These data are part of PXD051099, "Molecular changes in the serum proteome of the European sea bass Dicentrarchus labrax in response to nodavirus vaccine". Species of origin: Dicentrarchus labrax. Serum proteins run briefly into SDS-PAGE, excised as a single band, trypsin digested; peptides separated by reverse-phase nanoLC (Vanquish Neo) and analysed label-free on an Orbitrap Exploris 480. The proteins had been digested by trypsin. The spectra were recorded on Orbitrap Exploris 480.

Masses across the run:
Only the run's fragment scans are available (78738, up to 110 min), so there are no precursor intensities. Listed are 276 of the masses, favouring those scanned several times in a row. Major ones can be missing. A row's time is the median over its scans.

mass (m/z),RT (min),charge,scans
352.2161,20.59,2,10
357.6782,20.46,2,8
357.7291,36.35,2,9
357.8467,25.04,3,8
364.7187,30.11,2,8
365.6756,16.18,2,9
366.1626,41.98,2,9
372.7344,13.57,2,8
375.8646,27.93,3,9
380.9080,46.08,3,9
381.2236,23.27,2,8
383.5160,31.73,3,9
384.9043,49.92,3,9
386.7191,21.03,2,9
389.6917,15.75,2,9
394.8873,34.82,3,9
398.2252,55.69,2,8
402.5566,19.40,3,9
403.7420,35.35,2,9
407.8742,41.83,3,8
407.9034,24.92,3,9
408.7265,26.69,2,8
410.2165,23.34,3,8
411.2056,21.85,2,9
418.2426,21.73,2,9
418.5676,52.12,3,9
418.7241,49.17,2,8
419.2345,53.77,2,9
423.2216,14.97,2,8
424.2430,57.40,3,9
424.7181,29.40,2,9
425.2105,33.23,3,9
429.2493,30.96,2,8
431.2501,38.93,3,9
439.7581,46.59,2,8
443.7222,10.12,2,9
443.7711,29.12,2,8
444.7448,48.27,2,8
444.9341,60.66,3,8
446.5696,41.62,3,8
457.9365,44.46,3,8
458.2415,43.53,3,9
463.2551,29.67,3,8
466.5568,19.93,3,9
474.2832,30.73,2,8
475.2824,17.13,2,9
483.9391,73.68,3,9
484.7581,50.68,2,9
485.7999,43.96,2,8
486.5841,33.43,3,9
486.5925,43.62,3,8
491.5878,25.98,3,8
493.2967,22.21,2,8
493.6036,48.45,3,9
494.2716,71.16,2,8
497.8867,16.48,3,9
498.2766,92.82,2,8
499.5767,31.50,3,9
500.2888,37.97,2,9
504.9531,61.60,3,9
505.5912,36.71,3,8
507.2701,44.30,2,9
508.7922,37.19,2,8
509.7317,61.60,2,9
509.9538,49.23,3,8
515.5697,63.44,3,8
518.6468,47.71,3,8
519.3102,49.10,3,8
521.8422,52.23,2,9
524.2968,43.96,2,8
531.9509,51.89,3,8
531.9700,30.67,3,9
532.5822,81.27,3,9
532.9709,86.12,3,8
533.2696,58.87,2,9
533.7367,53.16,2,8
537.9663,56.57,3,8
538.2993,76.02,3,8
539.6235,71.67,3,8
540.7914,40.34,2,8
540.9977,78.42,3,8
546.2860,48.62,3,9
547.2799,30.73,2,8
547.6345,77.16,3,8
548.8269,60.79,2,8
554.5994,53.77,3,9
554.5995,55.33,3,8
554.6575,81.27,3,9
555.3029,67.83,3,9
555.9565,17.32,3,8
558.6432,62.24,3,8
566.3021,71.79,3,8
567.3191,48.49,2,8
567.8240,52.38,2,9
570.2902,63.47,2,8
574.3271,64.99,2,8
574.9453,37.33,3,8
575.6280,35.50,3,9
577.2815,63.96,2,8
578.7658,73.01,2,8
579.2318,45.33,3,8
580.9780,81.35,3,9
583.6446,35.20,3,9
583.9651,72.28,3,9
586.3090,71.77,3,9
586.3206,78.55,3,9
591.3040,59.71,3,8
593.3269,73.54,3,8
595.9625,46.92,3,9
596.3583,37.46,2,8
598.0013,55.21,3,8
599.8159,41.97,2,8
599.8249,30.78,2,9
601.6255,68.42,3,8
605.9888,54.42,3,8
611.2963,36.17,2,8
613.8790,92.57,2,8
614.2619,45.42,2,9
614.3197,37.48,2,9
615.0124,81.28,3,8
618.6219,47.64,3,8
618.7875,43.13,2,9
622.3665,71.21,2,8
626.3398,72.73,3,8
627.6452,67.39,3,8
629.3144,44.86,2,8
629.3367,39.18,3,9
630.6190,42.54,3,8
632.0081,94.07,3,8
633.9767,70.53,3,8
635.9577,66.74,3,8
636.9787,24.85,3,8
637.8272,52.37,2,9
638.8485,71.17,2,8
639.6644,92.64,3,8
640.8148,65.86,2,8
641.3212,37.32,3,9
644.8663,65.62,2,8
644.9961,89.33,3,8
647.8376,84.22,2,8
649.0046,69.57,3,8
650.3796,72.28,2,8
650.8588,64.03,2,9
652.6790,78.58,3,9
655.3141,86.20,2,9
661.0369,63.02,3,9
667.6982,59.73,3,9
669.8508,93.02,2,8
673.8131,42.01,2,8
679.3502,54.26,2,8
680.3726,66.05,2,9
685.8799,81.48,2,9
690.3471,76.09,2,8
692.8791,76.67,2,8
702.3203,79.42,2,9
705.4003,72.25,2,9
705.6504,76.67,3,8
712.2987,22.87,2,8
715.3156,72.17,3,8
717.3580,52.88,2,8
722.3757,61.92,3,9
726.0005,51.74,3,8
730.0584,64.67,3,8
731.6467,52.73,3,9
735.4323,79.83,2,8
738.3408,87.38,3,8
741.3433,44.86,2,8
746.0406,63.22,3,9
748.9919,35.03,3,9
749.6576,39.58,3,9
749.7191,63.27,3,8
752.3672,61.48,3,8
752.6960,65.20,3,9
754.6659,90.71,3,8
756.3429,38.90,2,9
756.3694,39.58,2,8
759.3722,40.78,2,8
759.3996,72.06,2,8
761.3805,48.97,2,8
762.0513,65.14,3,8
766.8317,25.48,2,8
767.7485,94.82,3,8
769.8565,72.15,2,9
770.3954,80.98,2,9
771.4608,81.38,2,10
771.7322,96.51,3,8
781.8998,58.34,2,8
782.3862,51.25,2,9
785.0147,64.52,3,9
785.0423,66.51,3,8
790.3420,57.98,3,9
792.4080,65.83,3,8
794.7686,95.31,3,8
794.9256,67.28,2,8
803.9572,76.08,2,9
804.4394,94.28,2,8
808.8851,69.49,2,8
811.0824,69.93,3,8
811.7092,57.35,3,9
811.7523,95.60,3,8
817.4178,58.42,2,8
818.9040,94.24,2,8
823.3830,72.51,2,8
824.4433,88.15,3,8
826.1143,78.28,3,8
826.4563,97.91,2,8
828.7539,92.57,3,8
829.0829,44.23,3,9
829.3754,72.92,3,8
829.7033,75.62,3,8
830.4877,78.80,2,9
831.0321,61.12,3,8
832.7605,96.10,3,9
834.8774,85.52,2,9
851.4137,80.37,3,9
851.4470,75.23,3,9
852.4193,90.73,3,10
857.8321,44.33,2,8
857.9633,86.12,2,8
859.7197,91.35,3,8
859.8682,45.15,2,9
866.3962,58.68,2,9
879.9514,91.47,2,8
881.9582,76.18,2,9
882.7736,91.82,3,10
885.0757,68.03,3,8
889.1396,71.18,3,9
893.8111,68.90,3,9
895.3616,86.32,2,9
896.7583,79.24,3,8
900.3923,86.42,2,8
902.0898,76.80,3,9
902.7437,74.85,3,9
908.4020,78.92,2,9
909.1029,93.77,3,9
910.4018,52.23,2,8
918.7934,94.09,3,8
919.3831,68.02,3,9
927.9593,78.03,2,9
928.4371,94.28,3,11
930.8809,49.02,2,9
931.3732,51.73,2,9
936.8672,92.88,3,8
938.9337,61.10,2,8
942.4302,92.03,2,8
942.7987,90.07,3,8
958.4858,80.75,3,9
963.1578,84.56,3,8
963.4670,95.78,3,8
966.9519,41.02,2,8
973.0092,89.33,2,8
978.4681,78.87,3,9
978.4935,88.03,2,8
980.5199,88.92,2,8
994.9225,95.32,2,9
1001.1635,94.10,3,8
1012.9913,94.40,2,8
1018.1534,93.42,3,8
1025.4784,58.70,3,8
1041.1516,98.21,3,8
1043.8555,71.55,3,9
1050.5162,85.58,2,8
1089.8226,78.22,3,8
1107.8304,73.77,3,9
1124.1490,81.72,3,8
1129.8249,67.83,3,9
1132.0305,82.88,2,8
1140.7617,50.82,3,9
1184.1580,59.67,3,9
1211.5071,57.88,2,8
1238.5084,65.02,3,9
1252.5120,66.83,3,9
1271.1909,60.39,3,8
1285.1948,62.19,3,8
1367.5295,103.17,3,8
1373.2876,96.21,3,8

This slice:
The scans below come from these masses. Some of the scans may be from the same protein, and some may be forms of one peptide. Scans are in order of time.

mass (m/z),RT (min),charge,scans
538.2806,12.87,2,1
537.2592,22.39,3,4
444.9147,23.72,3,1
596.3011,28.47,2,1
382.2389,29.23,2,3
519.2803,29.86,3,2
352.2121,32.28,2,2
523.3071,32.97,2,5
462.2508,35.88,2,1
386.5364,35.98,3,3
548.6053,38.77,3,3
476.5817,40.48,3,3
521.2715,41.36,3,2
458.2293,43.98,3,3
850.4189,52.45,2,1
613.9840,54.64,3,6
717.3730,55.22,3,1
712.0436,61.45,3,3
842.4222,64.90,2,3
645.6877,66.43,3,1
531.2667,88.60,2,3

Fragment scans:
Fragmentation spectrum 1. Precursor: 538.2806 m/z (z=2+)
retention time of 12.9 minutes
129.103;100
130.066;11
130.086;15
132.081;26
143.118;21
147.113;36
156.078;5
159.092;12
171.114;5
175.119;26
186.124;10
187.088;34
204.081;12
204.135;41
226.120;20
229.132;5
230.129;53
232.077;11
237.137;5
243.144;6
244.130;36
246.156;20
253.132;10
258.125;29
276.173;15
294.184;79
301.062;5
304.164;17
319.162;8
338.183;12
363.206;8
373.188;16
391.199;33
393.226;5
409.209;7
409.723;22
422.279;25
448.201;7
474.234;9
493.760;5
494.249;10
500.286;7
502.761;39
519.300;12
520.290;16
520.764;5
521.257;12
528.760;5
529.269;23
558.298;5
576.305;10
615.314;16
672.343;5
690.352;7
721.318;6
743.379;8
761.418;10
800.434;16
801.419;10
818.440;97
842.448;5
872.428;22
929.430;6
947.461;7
Peptide: AWGGKKEN[Deamidated]GK
Certainty: 99%
Other possibilities: none
From: Fructose-bisphosphate aldolase (ALDOAA, E6ZH34)
Peak identities:
mz,ion
129.103,y1-H2O
818.440,y8
230.129,a2
204.135,y2
502.761,y9 2+
147.113,y1
258.125,b2
872.428,b8
409.723,y8 2+
800.434,y8-H2O
130.086,y1-NH3
159.092,imm W
576.305,y5
494.249,y9-NH3 2+
186.124,y2-H2O
801.419,y8-NH3
761.418,y7
319.162,y3
448.201,y4
243.144,internal-GGK
493.760,y9-H2O 2+

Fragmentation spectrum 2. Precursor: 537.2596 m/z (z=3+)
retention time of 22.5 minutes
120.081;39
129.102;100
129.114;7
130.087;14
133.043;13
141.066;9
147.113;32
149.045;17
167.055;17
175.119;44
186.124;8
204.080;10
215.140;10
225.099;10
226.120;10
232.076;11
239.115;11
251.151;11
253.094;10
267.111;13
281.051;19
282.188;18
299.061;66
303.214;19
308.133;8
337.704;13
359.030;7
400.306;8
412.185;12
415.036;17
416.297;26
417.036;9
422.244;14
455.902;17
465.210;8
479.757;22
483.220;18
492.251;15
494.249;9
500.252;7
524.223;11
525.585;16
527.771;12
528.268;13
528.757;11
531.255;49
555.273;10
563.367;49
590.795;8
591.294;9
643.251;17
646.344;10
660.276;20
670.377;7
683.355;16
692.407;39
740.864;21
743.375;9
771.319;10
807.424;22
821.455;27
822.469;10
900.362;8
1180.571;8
Peptide: EN[Deamidated]GKAC[Carbamidomethyl]QEEFIKR
Certainty: 90%
Other possibilities: none
From: Fructose-bisphosphate aldolase (ALDOAA, E6ZH34)
Peak identities:
mz,ion
531.255,precursor-H2O 3+
563.367,y4
175.119,y1
120.081,imm F
692.407,y5
821.455,y6
416.297,y3
740.864,y12 2+
303.214,y2
282.188,y4 2+
483.220,b5-H2O
643.251,b6-H2O
455.902,y11 3+
683.355,y11 2+
337.704,y5-H2O 2+
133.043,imm C(cam)
412.185,b4-H2O
771.319,b7-H2O
555.273,y8 2+
591.294,y9 2+ isotope
494.249,y12 3+
590.795,y9 2+
900.362,b8-H2O
1180.571,y9
129.114,imm R

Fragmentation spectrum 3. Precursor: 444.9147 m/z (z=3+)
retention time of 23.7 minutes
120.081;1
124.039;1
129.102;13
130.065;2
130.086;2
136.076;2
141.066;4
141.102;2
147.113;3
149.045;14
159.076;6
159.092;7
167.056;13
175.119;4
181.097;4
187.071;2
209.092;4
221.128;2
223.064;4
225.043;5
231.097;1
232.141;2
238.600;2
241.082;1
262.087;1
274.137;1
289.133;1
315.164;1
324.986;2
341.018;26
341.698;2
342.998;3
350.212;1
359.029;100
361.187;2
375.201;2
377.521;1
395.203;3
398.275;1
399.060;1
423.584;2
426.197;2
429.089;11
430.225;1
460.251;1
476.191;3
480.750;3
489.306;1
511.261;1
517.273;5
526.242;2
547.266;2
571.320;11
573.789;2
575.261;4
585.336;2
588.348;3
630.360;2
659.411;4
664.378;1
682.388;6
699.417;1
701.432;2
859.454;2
Peptide: DRGM[Oxidation]VVGIKVDK
Certainty: 90%
Other possibilities: none
From: Fructose-bisphosphate aldolase (ALDOAA, E6ZH34)
Peak identities:
mz,ion
129.102,y1-H2O
659.411,y6
575.261,b5
476.191,b4
147.113,y1
423.584,precursor-CH4SO 3+
130.086,y1-NH3
238.600,b4 2+
547.266,a5
489.306,y4
511.261,b5-CH4SO

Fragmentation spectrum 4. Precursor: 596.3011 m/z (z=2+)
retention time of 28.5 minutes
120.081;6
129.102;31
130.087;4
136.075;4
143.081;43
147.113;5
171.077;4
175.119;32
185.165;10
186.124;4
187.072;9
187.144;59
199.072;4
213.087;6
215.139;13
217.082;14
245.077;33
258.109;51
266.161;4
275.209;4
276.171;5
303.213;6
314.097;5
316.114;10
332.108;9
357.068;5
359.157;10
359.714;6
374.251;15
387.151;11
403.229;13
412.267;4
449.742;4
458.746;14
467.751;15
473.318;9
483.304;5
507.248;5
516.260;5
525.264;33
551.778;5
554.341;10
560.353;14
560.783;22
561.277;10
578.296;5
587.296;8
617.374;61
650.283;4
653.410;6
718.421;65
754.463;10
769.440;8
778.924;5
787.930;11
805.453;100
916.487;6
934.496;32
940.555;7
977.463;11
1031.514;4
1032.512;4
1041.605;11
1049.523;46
Peptide: AADESTGSVAKR
Certainty: 99%
Other possibilities: none
From: Fructose-bisphosphate aldolase (ALDOAA, E6ZH34)
Peak identities:
mz,ion
805.453,y8
718.421,y7
617.374,y6
258.109,b3
1049.523,y10
143.081,b2
525.264,y10 2+
245.077,internal-DE
175.119,y1
934.496,y9
560.783,y11 2+
467.751,y9 2+
374.251,y3
217.082,internal-ES
458.746,y9-H2O 2+
560.353,y5
403.229,y8 2+
387.151,b4
316.114,internal-ADE
359.157,a4
332.108,internal-DES
187.072,internal-AD
473.318,y4
587.296,precursor-H2O 2+
303.213,y2
916.487,y9-H2O
359.714,y7 2+
516.260,y10-H2O 2+
314.097,internal-DES-H2O
551.778,y11-H2O 2+
199.072,internal-ES-H2O
1032.512,y10-H2O isotope
1031.514,y10-H2O

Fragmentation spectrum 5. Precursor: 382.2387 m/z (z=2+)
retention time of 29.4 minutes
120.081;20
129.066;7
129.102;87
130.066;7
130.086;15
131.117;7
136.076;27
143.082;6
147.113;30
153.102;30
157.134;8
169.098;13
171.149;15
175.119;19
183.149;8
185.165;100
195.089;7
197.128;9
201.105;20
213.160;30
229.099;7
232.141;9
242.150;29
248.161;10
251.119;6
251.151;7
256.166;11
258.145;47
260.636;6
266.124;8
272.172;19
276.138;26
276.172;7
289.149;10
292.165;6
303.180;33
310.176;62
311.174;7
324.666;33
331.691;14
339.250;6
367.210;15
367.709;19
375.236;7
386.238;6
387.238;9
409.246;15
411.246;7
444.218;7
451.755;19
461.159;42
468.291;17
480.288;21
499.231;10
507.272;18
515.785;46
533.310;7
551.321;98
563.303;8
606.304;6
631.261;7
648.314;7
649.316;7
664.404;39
Peptide: VLAAVYK
Certainty: 98%
Other possibilities: none
From: Fructose-bisphosphate aldolase (ALDOAA, E6ZH34)
Peak identities:
mz,ion
185.165,a2
551.321,y5
129.102,y1-H2O
310.176,y2
664.404,y6
213.160,b2
147.113,y1
242.150,internal-AAV
136.076,imm Y
480.288,y4
409.246,y3
130.086,y1-NH3
256.166,internal-LAA
292.165,y2-H2O

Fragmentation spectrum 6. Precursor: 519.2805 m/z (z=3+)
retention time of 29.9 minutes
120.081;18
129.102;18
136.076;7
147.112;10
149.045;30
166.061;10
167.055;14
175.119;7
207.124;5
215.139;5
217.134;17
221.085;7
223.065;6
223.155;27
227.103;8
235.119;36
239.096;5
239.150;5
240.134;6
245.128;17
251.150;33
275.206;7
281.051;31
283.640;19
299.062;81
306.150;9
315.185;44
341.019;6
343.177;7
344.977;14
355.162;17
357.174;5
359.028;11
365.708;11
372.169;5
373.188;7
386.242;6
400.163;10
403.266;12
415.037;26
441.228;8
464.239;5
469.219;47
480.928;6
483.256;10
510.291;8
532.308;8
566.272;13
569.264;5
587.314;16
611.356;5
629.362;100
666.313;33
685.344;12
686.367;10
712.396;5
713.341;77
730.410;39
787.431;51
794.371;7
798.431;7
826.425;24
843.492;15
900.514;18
Peptide: PHAYPFLTPEQKK
Certainty: 99%
Other possibilities: none
From: Fructose-bisphosphate aldolase (ALDOAA, E6ZH34)
Peak identities:
mz,ion
629.362,y5
713.341,b6
469.219,b4
315.185,y5 2+
730.410,y6
235.119,b2
826.425,b7
283.640,b5 2+
120.081,imm F
129.102,y1-H2O
355.162,internal-PEQ
217.134,internal-PF-CO
245.128,internal-PF
843.492,y7
566.272,b5
685.344,a6
403.266,y3
365.708,y6 2+
483.256,internal-PEQK
147.112,y1
532.308,y4
441.228,a4
227.103,internal-PE
798.431,a7
275.206,y2
136.076,imm Y
386.242,y3-NH3
712.396,y6-H2O
464.239,b8 2+
215.139,internal-LT
207.124,a2
611.356,y5-H2O
357.174,b6 2+
372.169,internal-HAY

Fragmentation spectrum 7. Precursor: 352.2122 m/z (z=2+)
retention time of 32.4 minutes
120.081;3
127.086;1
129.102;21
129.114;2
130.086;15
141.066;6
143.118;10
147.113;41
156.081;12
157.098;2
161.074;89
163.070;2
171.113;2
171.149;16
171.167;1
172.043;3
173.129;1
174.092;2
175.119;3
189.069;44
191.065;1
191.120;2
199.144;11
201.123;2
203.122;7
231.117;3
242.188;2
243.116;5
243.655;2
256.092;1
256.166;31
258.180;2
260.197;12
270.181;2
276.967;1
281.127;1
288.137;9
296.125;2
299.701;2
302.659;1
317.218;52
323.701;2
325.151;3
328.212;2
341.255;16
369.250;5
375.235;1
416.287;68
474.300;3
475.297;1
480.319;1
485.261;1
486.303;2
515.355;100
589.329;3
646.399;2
Peptide: GMVVGIK
Certainty: 99%
Other possibilities: none
From: Fructose-bisphosphate aldolase (ALDOAA, E6ZH34)
Peak identities:
mz,ion
515.355,y5
161.074,a2
416.287,y4
317.218,y3
189.069,b2
147.113,y1
256.166,internal-VVG
129.102,y1-H2O
171.149,internal-VV-CO
130.086,y1-NH3
260.197,y2
199.144,internal-VV
143.118,internal-GI-CO
288.137,b3
203.122,internal-MV-CO
369.250,internal-VVGI
231.117,internal-MV
646.399,y6
270.181,internal-VGI
171.113,internal-GI
258.180,y5 2+
242.188,y2-H2O
157.098,internal-VG
323.701,y6 2+

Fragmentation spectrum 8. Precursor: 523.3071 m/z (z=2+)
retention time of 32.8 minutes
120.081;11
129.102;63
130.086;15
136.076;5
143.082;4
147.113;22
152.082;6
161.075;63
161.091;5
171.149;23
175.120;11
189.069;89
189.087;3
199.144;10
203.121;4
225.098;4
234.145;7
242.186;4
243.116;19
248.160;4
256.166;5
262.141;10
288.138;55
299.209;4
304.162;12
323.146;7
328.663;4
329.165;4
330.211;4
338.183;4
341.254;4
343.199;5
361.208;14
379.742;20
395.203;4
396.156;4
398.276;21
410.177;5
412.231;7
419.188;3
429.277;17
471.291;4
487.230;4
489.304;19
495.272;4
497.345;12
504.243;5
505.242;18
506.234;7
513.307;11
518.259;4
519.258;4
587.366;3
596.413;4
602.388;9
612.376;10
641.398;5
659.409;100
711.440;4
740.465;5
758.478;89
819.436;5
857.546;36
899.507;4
Compared with scan 7, the neutral mass is about 342.19 Da heavier. Shared peaks include that scan's b2, b3 and y1. Shifted by that mass, divided by the ion's charge: that scan's y2 to 602.388 (y5 here), y3 to 659.409 (y6 here), y4 to 758.478 (y7 here), y5 to 857.546 (y8 here), y5 2+ to 429.277 (y8 2+ here).
Peptide: GMVVGIKVDK
Certainty: 99%
Other possibilities: none
From: Fructose-bisphosphate aldolase (ALDOAA, E6ZH34)
Peak identities:
mz,ion
659.409,y6
189.069,b2
758.478,y7
129.102,y1-H2O
161.075,a2
288.138,b3
857.546,y8
171.149,internal-VV-CO
147.113,y1
398.276,internal-VGIK
379.742,y7 2+
489.304,y4
429.277,y8 2+
130.086,y1-NH3
361.208,y3
262.141,y2
199.144,internal-VV
602.388,y5
740.465,y7-H2O
256.166,internal-VVG
641.398,y6-H2O
343.199,y3-H2O
899.507,b9
471.291,y4-H2O
330.211,y6 2+
299.209,internal-GIK
341.254,internal-IKV
242.186,internal-IK

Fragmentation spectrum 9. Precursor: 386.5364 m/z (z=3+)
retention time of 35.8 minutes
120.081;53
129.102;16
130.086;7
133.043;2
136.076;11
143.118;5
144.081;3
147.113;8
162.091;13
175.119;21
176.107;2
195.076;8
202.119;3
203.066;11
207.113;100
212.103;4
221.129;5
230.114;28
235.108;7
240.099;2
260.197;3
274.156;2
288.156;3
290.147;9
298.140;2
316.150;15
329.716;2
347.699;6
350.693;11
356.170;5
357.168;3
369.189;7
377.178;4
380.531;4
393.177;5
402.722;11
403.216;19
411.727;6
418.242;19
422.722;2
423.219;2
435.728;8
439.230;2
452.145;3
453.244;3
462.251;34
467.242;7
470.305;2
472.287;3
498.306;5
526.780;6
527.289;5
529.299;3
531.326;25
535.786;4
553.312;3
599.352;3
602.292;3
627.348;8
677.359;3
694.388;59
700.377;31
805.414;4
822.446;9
Peptide: SFTQYLKDR
Certainty: 99%
Other possibilities: none
From: Fructose-bisphosphate aldolase (ALDOAA, E6ZH34)
Peak identities:
mz,ion
207.113,a2
694.388,y5
120.081,imm F
462.251,y7 2+
230.114,internal-TQ
531.326,y4
175.119,y1
403.216,y6-NH3 2+
418.242,y3
136.076,imm Y
402.722,y6-H2O 2+
290.147,y2
822.446,y6
235.108,b2
526.780,y8-H2O 2+
347.699,y5 2+
411.727,y6 2+
393.177,internal-TQY
535.786,y8 2+
212.103,internal-TQ-H2O
805.414,y6-NH3
380.531,precursor-H2O 3+
453.244,y7-H2O 2+
202.119,internal-TQ-CO
677.359,y5-NH3

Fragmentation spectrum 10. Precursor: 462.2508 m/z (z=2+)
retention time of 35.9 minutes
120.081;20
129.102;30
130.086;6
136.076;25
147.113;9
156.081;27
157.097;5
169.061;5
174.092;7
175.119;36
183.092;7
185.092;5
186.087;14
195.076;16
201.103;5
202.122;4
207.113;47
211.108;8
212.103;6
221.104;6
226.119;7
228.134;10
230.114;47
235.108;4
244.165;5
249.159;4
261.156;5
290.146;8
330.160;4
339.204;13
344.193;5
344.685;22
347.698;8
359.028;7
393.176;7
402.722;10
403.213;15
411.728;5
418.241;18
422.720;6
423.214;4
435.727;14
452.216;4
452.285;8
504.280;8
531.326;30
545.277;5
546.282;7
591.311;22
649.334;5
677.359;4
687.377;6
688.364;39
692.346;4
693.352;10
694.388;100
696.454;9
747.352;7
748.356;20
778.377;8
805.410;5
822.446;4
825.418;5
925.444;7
Relative to scan 9, the neutral mass is about 234.10 Da lighter. The peaks in common include that scan's y1, y2, y3, y4, y5, y5 2+, y6 and y6 2+.
Peptide: TQYLKDR
Certainty: 99%
Other possibilities: none
From: Fructose-bisphosphate aldolase (ALDOAA, E6ZH34)
Peak identities:
mz,ion
694.388,y5
230.114,b2
175.119,y1
531.326,y4
136.076,imm Y
418.241,y3
403.213,y6-NH3 2+
402.722,y6-H2O 2+
347.698,y5 2+
290.146,y2
393.176,b3
212.103,b2-H2O
411.728,y6 2+
822.446,y6
677.359,y5-NH3

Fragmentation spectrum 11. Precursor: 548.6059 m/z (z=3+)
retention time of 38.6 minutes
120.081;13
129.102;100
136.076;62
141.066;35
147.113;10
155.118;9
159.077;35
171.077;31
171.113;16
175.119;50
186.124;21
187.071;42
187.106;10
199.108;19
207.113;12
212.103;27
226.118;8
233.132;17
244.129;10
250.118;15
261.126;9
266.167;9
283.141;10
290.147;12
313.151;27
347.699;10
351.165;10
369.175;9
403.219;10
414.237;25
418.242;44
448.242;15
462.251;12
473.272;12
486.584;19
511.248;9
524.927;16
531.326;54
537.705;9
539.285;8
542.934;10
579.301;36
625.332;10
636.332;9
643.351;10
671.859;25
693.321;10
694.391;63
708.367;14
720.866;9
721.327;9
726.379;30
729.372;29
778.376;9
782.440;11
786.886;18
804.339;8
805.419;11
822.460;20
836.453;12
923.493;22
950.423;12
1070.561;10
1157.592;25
Relative to scan 9, the neutral mass is about 486.21 Da heavier. Recurring here: scan 9's y1, y2, y3, y4, y5, y5 2+ and y7 2+.
Peptide: ADDGKSFTQYLKDR
Certainty: 99%
Other possibilities: none
From: Fructose-bisphosphate aldolase (ALDOAA, E6ZH34)
Peak identities:
mz,ion
694.391,y5
136.076,imm Y
531.326,y4
175.119,y1
418.242,y3
187.071,b2
579.301,y9 2+
159.077,a2
729.372,y12 2+
1157.592,y9
671.859,y11 2+
923.493,y7
186.124,internal-GK
486.584,y12 3+
786.886,y13 2+
524.927,y13 3+
448.242,y11 3+
120.081,imm F
290.147,y2
462.251,y7 2+
950.423,b9
805.419,y6-NH3
347.699,y5 2+
1070.561,y8
403.219,y6-NH3 2+
643.351,y10 2+
542.934,precursor-NH3 3+
244.129,internal-KD
266.167,y4 2+
720.866,y12-NH3 2+
778.376,y13-NH3 2+

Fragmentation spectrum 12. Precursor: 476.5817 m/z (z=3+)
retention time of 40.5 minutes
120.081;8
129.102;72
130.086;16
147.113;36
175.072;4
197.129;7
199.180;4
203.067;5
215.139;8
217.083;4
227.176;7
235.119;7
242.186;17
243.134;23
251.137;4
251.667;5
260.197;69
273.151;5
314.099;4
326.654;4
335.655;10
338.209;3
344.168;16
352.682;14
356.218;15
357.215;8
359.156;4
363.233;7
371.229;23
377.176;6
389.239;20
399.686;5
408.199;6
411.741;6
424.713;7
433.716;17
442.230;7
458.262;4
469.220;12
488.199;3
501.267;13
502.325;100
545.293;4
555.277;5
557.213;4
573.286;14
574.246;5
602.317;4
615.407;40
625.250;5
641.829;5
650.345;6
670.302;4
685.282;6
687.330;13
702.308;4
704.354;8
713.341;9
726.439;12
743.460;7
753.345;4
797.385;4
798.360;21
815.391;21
Relative to scan 6, the neutral mass is about 128.10 Da lighter. Recurring here: that scan's b2, b4, b6 and y1. Moved by the same mass, divided by the ion's charge: that scan's y5 to 501.267 (y4 here), y5 2+ to 251.137 (y4 2+ here), y6 to 602.317 (y5 here).
Peptide: PHAYPFLTPEQK
Certainty: 90%
Other possibilities: none
From: Fructose-bisphosphate aldolase (ALDOAA, E6ZH34)
Peak identities:
mz,ion
129.102,y1-H2O
147.113,y1
130.086,y1-NH3
501.267,y4
469.220,b4
713.341,b6
120.081,imm F
235.119,b2
602.317,y5
251.137,y4 2+

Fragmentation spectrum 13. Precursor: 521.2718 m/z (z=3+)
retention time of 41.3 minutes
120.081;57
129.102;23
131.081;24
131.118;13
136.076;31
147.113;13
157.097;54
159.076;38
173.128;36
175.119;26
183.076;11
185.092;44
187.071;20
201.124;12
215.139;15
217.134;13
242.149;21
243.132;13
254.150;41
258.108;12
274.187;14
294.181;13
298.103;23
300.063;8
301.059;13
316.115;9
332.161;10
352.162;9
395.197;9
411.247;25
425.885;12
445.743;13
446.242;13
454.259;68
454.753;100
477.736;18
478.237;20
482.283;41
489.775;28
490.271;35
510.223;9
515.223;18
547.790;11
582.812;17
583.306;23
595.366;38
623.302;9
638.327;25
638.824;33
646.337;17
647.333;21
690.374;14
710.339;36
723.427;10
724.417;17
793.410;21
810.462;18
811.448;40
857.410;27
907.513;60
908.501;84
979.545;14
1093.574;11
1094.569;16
Peptide: [Acetyl]-THAYPFLSAEQKK
Certainty: 90%
Other possibilities: none
From: a variant or close relative of Fructose-bisphosphate aldolase (ALDOAA, E6ZH34)
Peak identities:
mz,ion
120.081,imm F
136.076,imm Y
129.102,y1-H2O
515.223,b4
690.374,y6
147.113,y1
352.162,b3

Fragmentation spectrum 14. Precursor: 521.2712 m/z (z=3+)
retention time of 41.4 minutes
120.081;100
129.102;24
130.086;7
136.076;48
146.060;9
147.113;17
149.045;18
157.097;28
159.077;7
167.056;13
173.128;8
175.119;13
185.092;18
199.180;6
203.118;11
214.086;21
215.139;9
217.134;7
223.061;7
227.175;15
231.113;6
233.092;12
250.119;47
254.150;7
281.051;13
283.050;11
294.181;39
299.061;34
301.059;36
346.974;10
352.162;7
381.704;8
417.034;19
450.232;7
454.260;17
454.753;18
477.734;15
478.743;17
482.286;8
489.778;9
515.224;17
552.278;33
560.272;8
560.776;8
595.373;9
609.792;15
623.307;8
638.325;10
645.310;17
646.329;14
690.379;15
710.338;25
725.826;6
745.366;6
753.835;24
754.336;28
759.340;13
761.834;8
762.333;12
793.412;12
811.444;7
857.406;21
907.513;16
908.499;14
Same precursor as scan 13 and at about the same time. Recurring here: that scan's b3, b4, y1 and y6.
Peptide: [Acetyl]-THAYPFLSAEQKK
Certainty: 90%
Other possibilities: none
From: a variant or close relative of Fructose-bisphosphate aldolase (ALDOAA, E6ZH34)
Peak identities:
mz,ion
120.081,imm F
136.076,imm Y
129.102,y1-H2O
515.224,b4
147.113,y1
690.379,y6
759.340,b6
352.162,b3
130.086,y1-NH3

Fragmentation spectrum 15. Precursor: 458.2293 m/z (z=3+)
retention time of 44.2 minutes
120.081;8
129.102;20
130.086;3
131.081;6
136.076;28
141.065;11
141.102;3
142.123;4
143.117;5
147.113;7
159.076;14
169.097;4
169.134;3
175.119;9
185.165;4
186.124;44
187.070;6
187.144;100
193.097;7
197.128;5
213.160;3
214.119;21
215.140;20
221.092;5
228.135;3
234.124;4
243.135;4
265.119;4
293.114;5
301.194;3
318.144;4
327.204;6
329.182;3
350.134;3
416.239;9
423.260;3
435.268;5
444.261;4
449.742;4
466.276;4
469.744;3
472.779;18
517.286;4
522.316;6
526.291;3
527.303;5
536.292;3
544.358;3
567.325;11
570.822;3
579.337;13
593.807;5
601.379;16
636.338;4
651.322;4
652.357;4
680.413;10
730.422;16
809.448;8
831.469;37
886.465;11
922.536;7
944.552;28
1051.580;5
Relative to scan 11, this peptide measures about 271.13 Da lighter. Recurring here: scan 11's b2. Shifted by that mass, divided by the ion's charge: scan 11's y3 to 147.113 (y1 here), y5 to 423.260 (y3 here), y7 to 652.357 (y5 here), y9 to 886.465 (y7 here), y11 2+ to 536.292 (y9 2+ here).
Peptide: ADDGKSFTQYLK
Certainty: 99%
Other possibilities: none
From: Fructose-bisphosphate aldolase (ALDOAA, E6ZH34)
Peak identities:
mz,ion
136.076,imm Y
129.102,y1-H2O
159.076,a2
886.465,y7
120.081,imm F
147.113,y1
187.070,b2
593.807,y10 2+
651.322,y11 2+
652.357,y5
536.292,y9 2+
423.260,y3
130.086,y1-NH3
Further peaks fit a co-eluting peptide: TLNVLTEGLQKR, 3+, precursor 457.94. Ions: y1 175.119, b2 215.140, b3 329.182, y4 544.358, y5 601.379, y6 730.422, y7 831.469, y8 944.552

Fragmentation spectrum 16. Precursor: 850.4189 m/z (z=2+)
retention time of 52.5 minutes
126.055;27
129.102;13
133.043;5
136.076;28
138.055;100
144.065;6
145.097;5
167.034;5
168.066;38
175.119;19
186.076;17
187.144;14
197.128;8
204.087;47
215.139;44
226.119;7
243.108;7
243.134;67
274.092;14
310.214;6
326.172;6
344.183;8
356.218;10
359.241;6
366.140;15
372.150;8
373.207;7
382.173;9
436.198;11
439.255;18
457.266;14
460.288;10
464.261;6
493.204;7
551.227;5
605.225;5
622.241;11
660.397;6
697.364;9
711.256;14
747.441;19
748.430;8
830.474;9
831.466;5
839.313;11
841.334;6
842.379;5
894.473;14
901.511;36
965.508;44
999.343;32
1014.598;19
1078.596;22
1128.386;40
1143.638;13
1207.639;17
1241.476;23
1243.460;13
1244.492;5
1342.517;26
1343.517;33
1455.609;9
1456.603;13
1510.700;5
Peptide: YSNQEIAM[Oxidation]STVTALR
Certainty: 99%
Other possibilities: none
From: Fructose-bisphosphate aldolase (ALDOAA, E6ZH34)
Peak identities:
mz,ion
965.508,y9
901.511,y9-CH4SO
136.076,imm Y
1078.596,y10
1014.598,y10-CH4SO
747.441,y7
175.119,y1
1207.639,y11
894.473,y8
1143.638,y11-CH4SO
622.241,b5
460.288,y4
830.474,y8-CH4SO
493.204,b4
660.397,y6
359.241,y3
605.225,b5-NH3
Further peaks fit a co-eluting peptide: LEITLEC[Carbamidomethyl]QC[Carbamidomethyl]DC[Carbamidomethyl]TR, 2+, precursor 849.37. Ions: b2 243.134, b3 356.218, y3 436.198, b4 457.266, y4 551.227, y5 711.256, y6 839.313, y7 999.343, y8 1128.386, y9 1241.476, y10 1342.517, y11 1455.609

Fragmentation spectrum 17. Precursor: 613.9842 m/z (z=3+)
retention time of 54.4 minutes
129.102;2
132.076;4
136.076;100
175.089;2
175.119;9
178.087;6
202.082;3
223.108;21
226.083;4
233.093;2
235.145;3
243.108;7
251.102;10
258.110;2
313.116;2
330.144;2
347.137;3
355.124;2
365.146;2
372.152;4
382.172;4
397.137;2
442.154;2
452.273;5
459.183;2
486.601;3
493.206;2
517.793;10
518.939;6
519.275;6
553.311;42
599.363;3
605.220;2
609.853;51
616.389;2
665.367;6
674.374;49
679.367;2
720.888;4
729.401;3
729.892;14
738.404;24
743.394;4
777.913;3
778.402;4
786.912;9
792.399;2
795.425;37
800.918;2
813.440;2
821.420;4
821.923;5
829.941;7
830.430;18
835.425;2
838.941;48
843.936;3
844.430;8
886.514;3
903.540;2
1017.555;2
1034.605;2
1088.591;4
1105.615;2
Relative to scan 16, the neutral mass is about 140.11 Da heavier. Recurring here: that scan's b4 and y1. Shifted by that mass: scan 16's y9 to 1105.615 (y10 here).
Peptide: YSNQEIAMSTVTALRR
Certainty: 99%
Other possibilities: none
From: Fructose-bisphosphate aldolase (ALDOAA, E6ZH34)
Peak identities:
mz,ion
136.076,imm Y
609.853,y11 2+
674.374,y12 2+
838.941,y15 2+
553.311,y10 2+
795.425,y14 2+
738.404,y13 2+
223.108,a2
830.430,y15-NH3 2+
729.892,y13-NH3 2+
251.102,b2
517.793,y9 2+
786.912,y14-NH3 2+
175.119,y1
243.108,internal-NQ
829.941,y15-H2O 2+
665.367,y12-H2O 2+
452.273,y8 2+
372.152,internal-NQE
1088.591,y10-NH3
886.514,y8-NH3
202.082,internal-SN
599.363,y5-NH3
729.401,y13-H2O 2+
347.137,b3-H2O
459.183,internal-SNQE
616.389,y5
493.206,b4
258.110,internal-QE
233.093,b2-H2O
1105.615,y10
365.146,b3
903.540,y8
1017.555,y9-NH3
605.220,b5-NH3

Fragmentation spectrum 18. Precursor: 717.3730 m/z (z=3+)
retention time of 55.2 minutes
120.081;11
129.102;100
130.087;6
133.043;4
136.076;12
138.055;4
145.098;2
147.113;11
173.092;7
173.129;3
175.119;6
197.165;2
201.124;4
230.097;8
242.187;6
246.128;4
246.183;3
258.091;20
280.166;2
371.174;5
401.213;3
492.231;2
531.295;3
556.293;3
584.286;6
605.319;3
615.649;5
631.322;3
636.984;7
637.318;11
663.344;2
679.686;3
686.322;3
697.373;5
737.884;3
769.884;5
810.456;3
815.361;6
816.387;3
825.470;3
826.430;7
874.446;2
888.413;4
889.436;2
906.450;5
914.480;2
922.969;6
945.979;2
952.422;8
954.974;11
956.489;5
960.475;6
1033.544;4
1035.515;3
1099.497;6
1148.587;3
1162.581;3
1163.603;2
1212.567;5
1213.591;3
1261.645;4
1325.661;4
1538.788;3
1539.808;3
Peptide: IKPC[Carbamidomethyl]IGGVILFHETM[Oxidation]YQK
Certainty: 99%
Other possibilities: none
From: Fructose-bisphosphate aldolase (ALDOAA, E6ZH34)
Peak identities:
mz,ion
129.102,y1-H2O
136.076,imm Y
954.974,y16 2+
147.113,y1
120.081,imm F
637.318,y16 3+ isotope
952.422,y7
636.984,y16 3+
826.430,y14 2+
922.969,y16-CH4SO 2+
242.187,b2
815.361,y6
130.087,y1-NH3
584.286,internal-PC[Carbamidomethyl]IGGV
1099.497,y8
769.884,y13 2+
371.174,internal-PC[Carbamidomethyl]I
906.450,y15 2+
1212.567,y9
133.043,imm C(cam)
1325.661,y10
679.686,y17 3+
686.322,y5
1538.788,y13
825.470,b8
663.344,y10 2+
945.979,y16-H2O 2+
874.446,y15-CH4SO 2+

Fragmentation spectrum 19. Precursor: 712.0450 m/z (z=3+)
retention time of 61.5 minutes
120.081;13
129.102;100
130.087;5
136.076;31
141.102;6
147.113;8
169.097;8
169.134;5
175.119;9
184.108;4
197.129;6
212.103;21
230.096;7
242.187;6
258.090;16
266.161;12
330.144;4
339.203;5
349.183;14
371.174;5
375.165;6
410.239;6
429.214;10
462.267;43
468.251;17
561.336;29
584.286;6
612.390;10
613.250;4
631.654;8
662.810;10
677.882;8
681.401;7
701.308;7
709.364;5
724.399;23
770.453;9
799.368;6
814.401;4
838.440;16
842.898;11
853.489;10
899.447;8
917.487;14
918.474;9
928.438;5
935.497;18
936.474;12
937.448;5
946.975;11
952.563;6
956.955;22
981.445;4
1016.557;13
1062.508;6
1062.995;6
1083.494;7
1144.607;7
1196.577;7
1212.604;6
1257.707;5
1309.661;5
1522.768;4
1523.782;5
Compared with scan 18, this peptide measures about 15.98 Da lighter. Shared peaks include scan 18's b2 and y1. Shifted by that mass, divided by the ion's charge: scan 18's y6 to 799.368, y8 to 1083.494, y9 to 1196.577, y10 to 1309.661, y16 2+ to 946.975.
Peptide: IKPC[Carbamidomethyl]IGGVILFHETMYQK
Certainty: 90%
Other possibilities: none
From: Fructose-bisphosphate aldolase (ALDOAA, E6ZH34)
Peak identities:
mz,ion
129.102,y1-H2O
136.076,imm Y
724.399,b13-NH3 2+
120.081,imm F
946.975,y16 2+
147.113,y1
631.654,y16 3+
1196.577,y9
1083.494,y8
242.187,b2
799.368,y6
1309.661,y10
130.087,y1-NH3
1523.782,y13 isotope
709.364,b7-NH3
1522.768,y13

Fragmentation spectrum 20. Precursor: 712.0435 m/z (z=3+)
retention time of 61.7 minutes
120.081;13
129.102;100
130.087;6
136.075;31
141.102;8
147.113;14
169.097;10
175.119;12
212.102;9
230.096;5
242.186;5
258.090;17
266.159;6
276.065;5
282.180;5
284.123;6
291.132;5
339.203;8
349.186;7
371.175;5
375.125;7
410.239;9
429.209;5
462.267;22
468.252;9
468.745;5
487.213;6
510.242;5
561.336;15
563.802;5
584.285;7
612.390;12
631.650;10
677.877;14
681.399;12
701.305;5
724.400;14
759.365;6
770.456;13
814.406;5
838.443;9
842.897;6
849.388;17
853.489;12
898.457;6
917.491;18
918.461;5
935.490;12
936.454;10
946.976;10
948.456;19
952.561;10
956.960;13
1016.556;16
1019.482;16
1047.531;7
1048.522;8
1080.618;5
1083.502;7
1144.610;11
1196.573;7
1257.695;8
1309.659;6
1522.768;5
The same precursor as scan 19 and at about the same time. Shared peaks include scan 19's b2, y1, y8, y9, y10, y13, y16 2+ and y16 3+.
Peptide: IKPC[Carbamidomethyl]IGGVILFHETMYQK
Certainty: 90%
Other possibilities: none
From: Fructose-bisphosphate aldolase (ALDOAA, E6ZH34)
Peak identities:
mz,ion
129.102,y1-H2O
136.075,imm Y
724.400,b13-NH3 2+
147.113,y1
120.081,imm F
946.976,y16 2+
631.650,y16 3+
1083.502,y8
1196.573,y9
130.087,y1-NH3
1309.659,y10
898.457,y15 2+
1522.768,y13
242.186,b2

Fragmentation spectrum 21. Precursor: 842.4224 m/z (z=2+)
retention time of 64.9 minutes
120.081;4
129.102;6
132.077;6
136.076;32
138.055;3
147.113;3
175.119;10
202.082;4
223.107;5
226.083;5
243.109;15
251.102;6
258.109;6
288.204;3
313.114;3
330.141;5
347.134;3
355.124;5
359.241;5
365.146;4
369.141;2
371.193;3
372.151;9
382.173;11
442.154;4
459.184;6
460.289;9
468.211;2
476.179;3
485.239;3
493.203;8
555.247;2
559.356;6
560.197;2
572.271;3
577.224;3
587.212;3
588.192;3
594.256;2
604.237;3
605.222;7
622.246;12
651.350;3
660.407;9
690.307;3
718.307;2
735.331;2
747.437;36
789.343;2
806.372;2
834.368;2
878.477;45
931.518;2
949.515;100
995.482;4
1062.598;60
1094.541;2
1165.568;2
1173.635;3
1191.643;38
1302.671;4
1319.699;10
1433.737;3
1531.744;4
Compared with scan 16, this peptide measures about 15.99 Da lighter. The peaks in common include that scan's b4, b5, y1, y3, y4, y6 and y7. Shifted by that mass: that scan's y8 to 878.477, y9 to 949.515, y10 to 1062.598, y11 to 1191.643.
Peptide: YSNQEIAMSTVTALR
Certainty: 99%
Other possibilities: none
From: Fructose-bisphosphate aldolase (ALDOAA, E6ZH34)
Peak identities:
mz,ion
949.515,y9
1062.598,y10
878.477,y8
1191.643,y11
747.437,y7
136.076,imm Y
243.109,internal-NQ
622.246,b5
1319.699,y12
175.119,y1
460.289,y4
372.151,internal-NQE
660.407,y6
493.203,b4
605.222,b5-NH3
459.184,internal-SNQE
258.109,internal-QE
251.102,b2
559.356,y5
330.141,internal-SNQ
223.107,a2
359.241,y3
365.146,b3
1302.671,y12-NH3
202.082,internal-SN
347.134,b3-H2O
1433.737,y13
371.193,internal-QEI
604.237,b5-H2O
476.179,b4-NH3
288.204,y2
651.350,y12-H2O 2+
1173.635,y11-H2O
485.239,internal-NQEI
718.307,b6-NH3
806.372,b7
735.331,b6
789.343,b7-NH3
594.256,a5

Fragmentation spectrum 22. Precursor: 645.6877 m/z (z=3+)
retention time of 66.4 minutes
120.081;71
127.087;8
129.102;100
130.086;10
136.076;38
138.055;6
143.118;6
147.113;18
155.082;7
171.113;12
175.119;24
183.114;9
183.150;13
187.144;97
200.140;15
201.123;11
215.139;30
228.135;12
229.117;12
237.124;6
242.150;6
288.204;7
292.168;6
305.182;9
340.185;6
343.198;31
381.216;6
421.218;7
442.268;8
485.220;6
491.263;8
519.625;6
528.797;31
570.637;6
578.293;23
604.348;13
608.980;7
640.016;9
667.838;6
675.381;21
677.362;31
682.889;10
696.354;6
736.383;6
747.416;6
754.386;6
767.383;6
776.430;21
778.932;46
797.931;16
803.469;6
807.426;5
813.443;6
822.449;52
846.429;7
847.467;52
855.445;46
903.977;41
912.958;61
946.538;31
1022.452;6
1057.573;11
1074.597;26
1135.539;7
Peptide: KYSPQEIAMATVTALRR
Certainty: 90%
Other possibilities: none
From: a variant or close relative of Fructose-bisphosphate aldolase (ALDOAA, E6ZH34)
Peak identities:
mz,ion
822.449,y15 2+
778.932,y14 2+
903.977,y16 2+
136.076,imm Y
175.119,y1
640.016,precursor-NH3 3+
846.429,b7
292.168,b2
519.625,y14 3+
813.443,y15-H2O 2+
Further peaks fit a co-eluting peptide: TIQVAVVSWGTK, 2+, precursor 644.87. Ions: y1 147.113, b2 215.139, y3 305.182, b3 343.198, b4 442.268, y4 491.263, y5 578.293, y6 677.362, y7 776.430, y8 847.467, y9 946.538, y10 1074.597

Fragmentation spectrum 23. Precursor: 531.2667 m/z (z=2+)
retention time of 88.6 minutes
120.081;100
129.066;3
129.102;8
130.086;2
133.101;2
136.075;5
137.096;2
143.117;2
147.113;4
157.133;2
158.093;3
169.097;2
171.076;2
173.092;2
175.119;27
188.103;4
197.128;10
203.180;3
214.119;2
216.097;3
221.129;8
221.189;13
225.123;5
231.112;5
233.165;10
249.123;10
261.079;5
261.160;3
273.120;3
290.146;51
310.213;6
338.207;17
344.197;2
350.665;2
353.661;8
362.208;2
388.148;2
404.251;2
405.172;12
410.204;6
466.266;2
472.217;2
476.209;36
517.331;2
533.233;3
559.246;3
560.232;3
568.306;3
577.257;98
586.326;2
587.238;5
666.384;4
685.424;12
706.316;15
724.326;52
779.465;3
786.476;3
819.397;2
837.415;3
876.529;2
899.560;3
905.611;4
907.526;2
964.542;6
Peptide: [Gln->pyro-Glu]-QLLFTADDR
Certainty: 99%
Other possibilities: none
From: Fructose-bisphosphate aldolase (ALDOAA, E6ZH34)
Peak identities:
mz,ion
120.081,imm F
577.257,y5
724.326,y6
290.146,y2
476.209,y4
175.119,y1
338.207,b3
706.316,y6-H2O
405.172,y3
249.123,internal-FT
197.128,a2
233.165,internal-LF-CO
221.129,internal-FT-CO
353.661,y6-H2O 2+
410.204,y7-H2O 2+
310.213,a3
225.123,b2
231.112,internal-FT-H2O
559.246,y5-H2O
261.160,internal-LF
837.415,y7
560.232,y5-NH3
273.120,y2-NH3
158.093,y1-NH3
344.197,internal-LFT-H2O
586.326,b5
388.148,y3-NH3
362.208,internal-LFT
173.092,internal-TA
819.397,y7-H2O

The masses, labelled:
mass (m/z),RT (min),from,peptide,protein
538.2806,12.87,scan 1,AWGGKKEN[Deamidated]GK,ALDOAA
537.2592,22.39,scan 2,EN[Deamidated]GKAC[Carbamidomethyl]QEEFIKR,ALDOAA
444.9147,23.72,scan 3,DRGM[Oxidation]VVGIKVDK,ALDOAA
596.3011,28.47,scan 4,AADESTGSVAKR,ALDOAA
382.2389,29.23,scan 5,VLAAVYK,ALDOAA
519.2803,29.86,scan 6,PHAYPFLTPEQKK,ALDOAA
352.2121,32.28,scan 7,GMVVGIK,ALDOAA
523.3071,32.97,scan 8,GMVVGIKVDK,ALDOAA
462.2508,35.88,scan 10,TQYLKDR,ALDOAA
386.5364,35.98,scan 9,SFTQYLKDR,ALDOAA
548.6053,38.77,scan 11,ADDGKSFTQYLKDR,ALDOAA
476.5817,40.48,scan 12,PHAYPFLTPEQK,ALDOAA
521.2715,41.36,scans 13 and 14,[Acetyl]-THAYPFLSAEQKK,a variant or close relative of ALDOAA
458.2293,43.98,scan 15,ADDGKSFTQYLK,ALDOAA
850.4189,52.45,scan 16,YSNQEIAM[Oxidation]STVTALR,ALDOAA
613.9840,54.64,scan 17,YSNQEIAMSTVTALRR,ALDOAA
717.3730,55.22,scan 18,IKPC[Carbamidomethyl]IGGVILFHETM[Oxidation]YQK,ALDOAA
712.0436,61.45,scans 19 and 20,IKPC[Carbamidomethyl]IGGVILFHETMYQK,ALDOAA
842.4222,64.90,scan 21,YSNQEIAMSTVTALR,ALDOAA
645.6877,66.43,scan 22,KYSPQEIAMATVTALRR,a variant or close relative of ALDOAA
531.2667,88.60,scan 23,[Gln->pyro-Glu]-QLLFTADDR,ALDOAA

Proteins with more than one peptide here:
- Scans 1, 2, 3, 4, 5, 6, 7, 8, 9, 10, 11, 12, 13, 14, 15, 16, 17, 18, 19, 20, 21, 22 and 23: 19 peptides of Fructose-bisphosphate aldolase (ALDOAA, E6ZH34) or of its close relatives.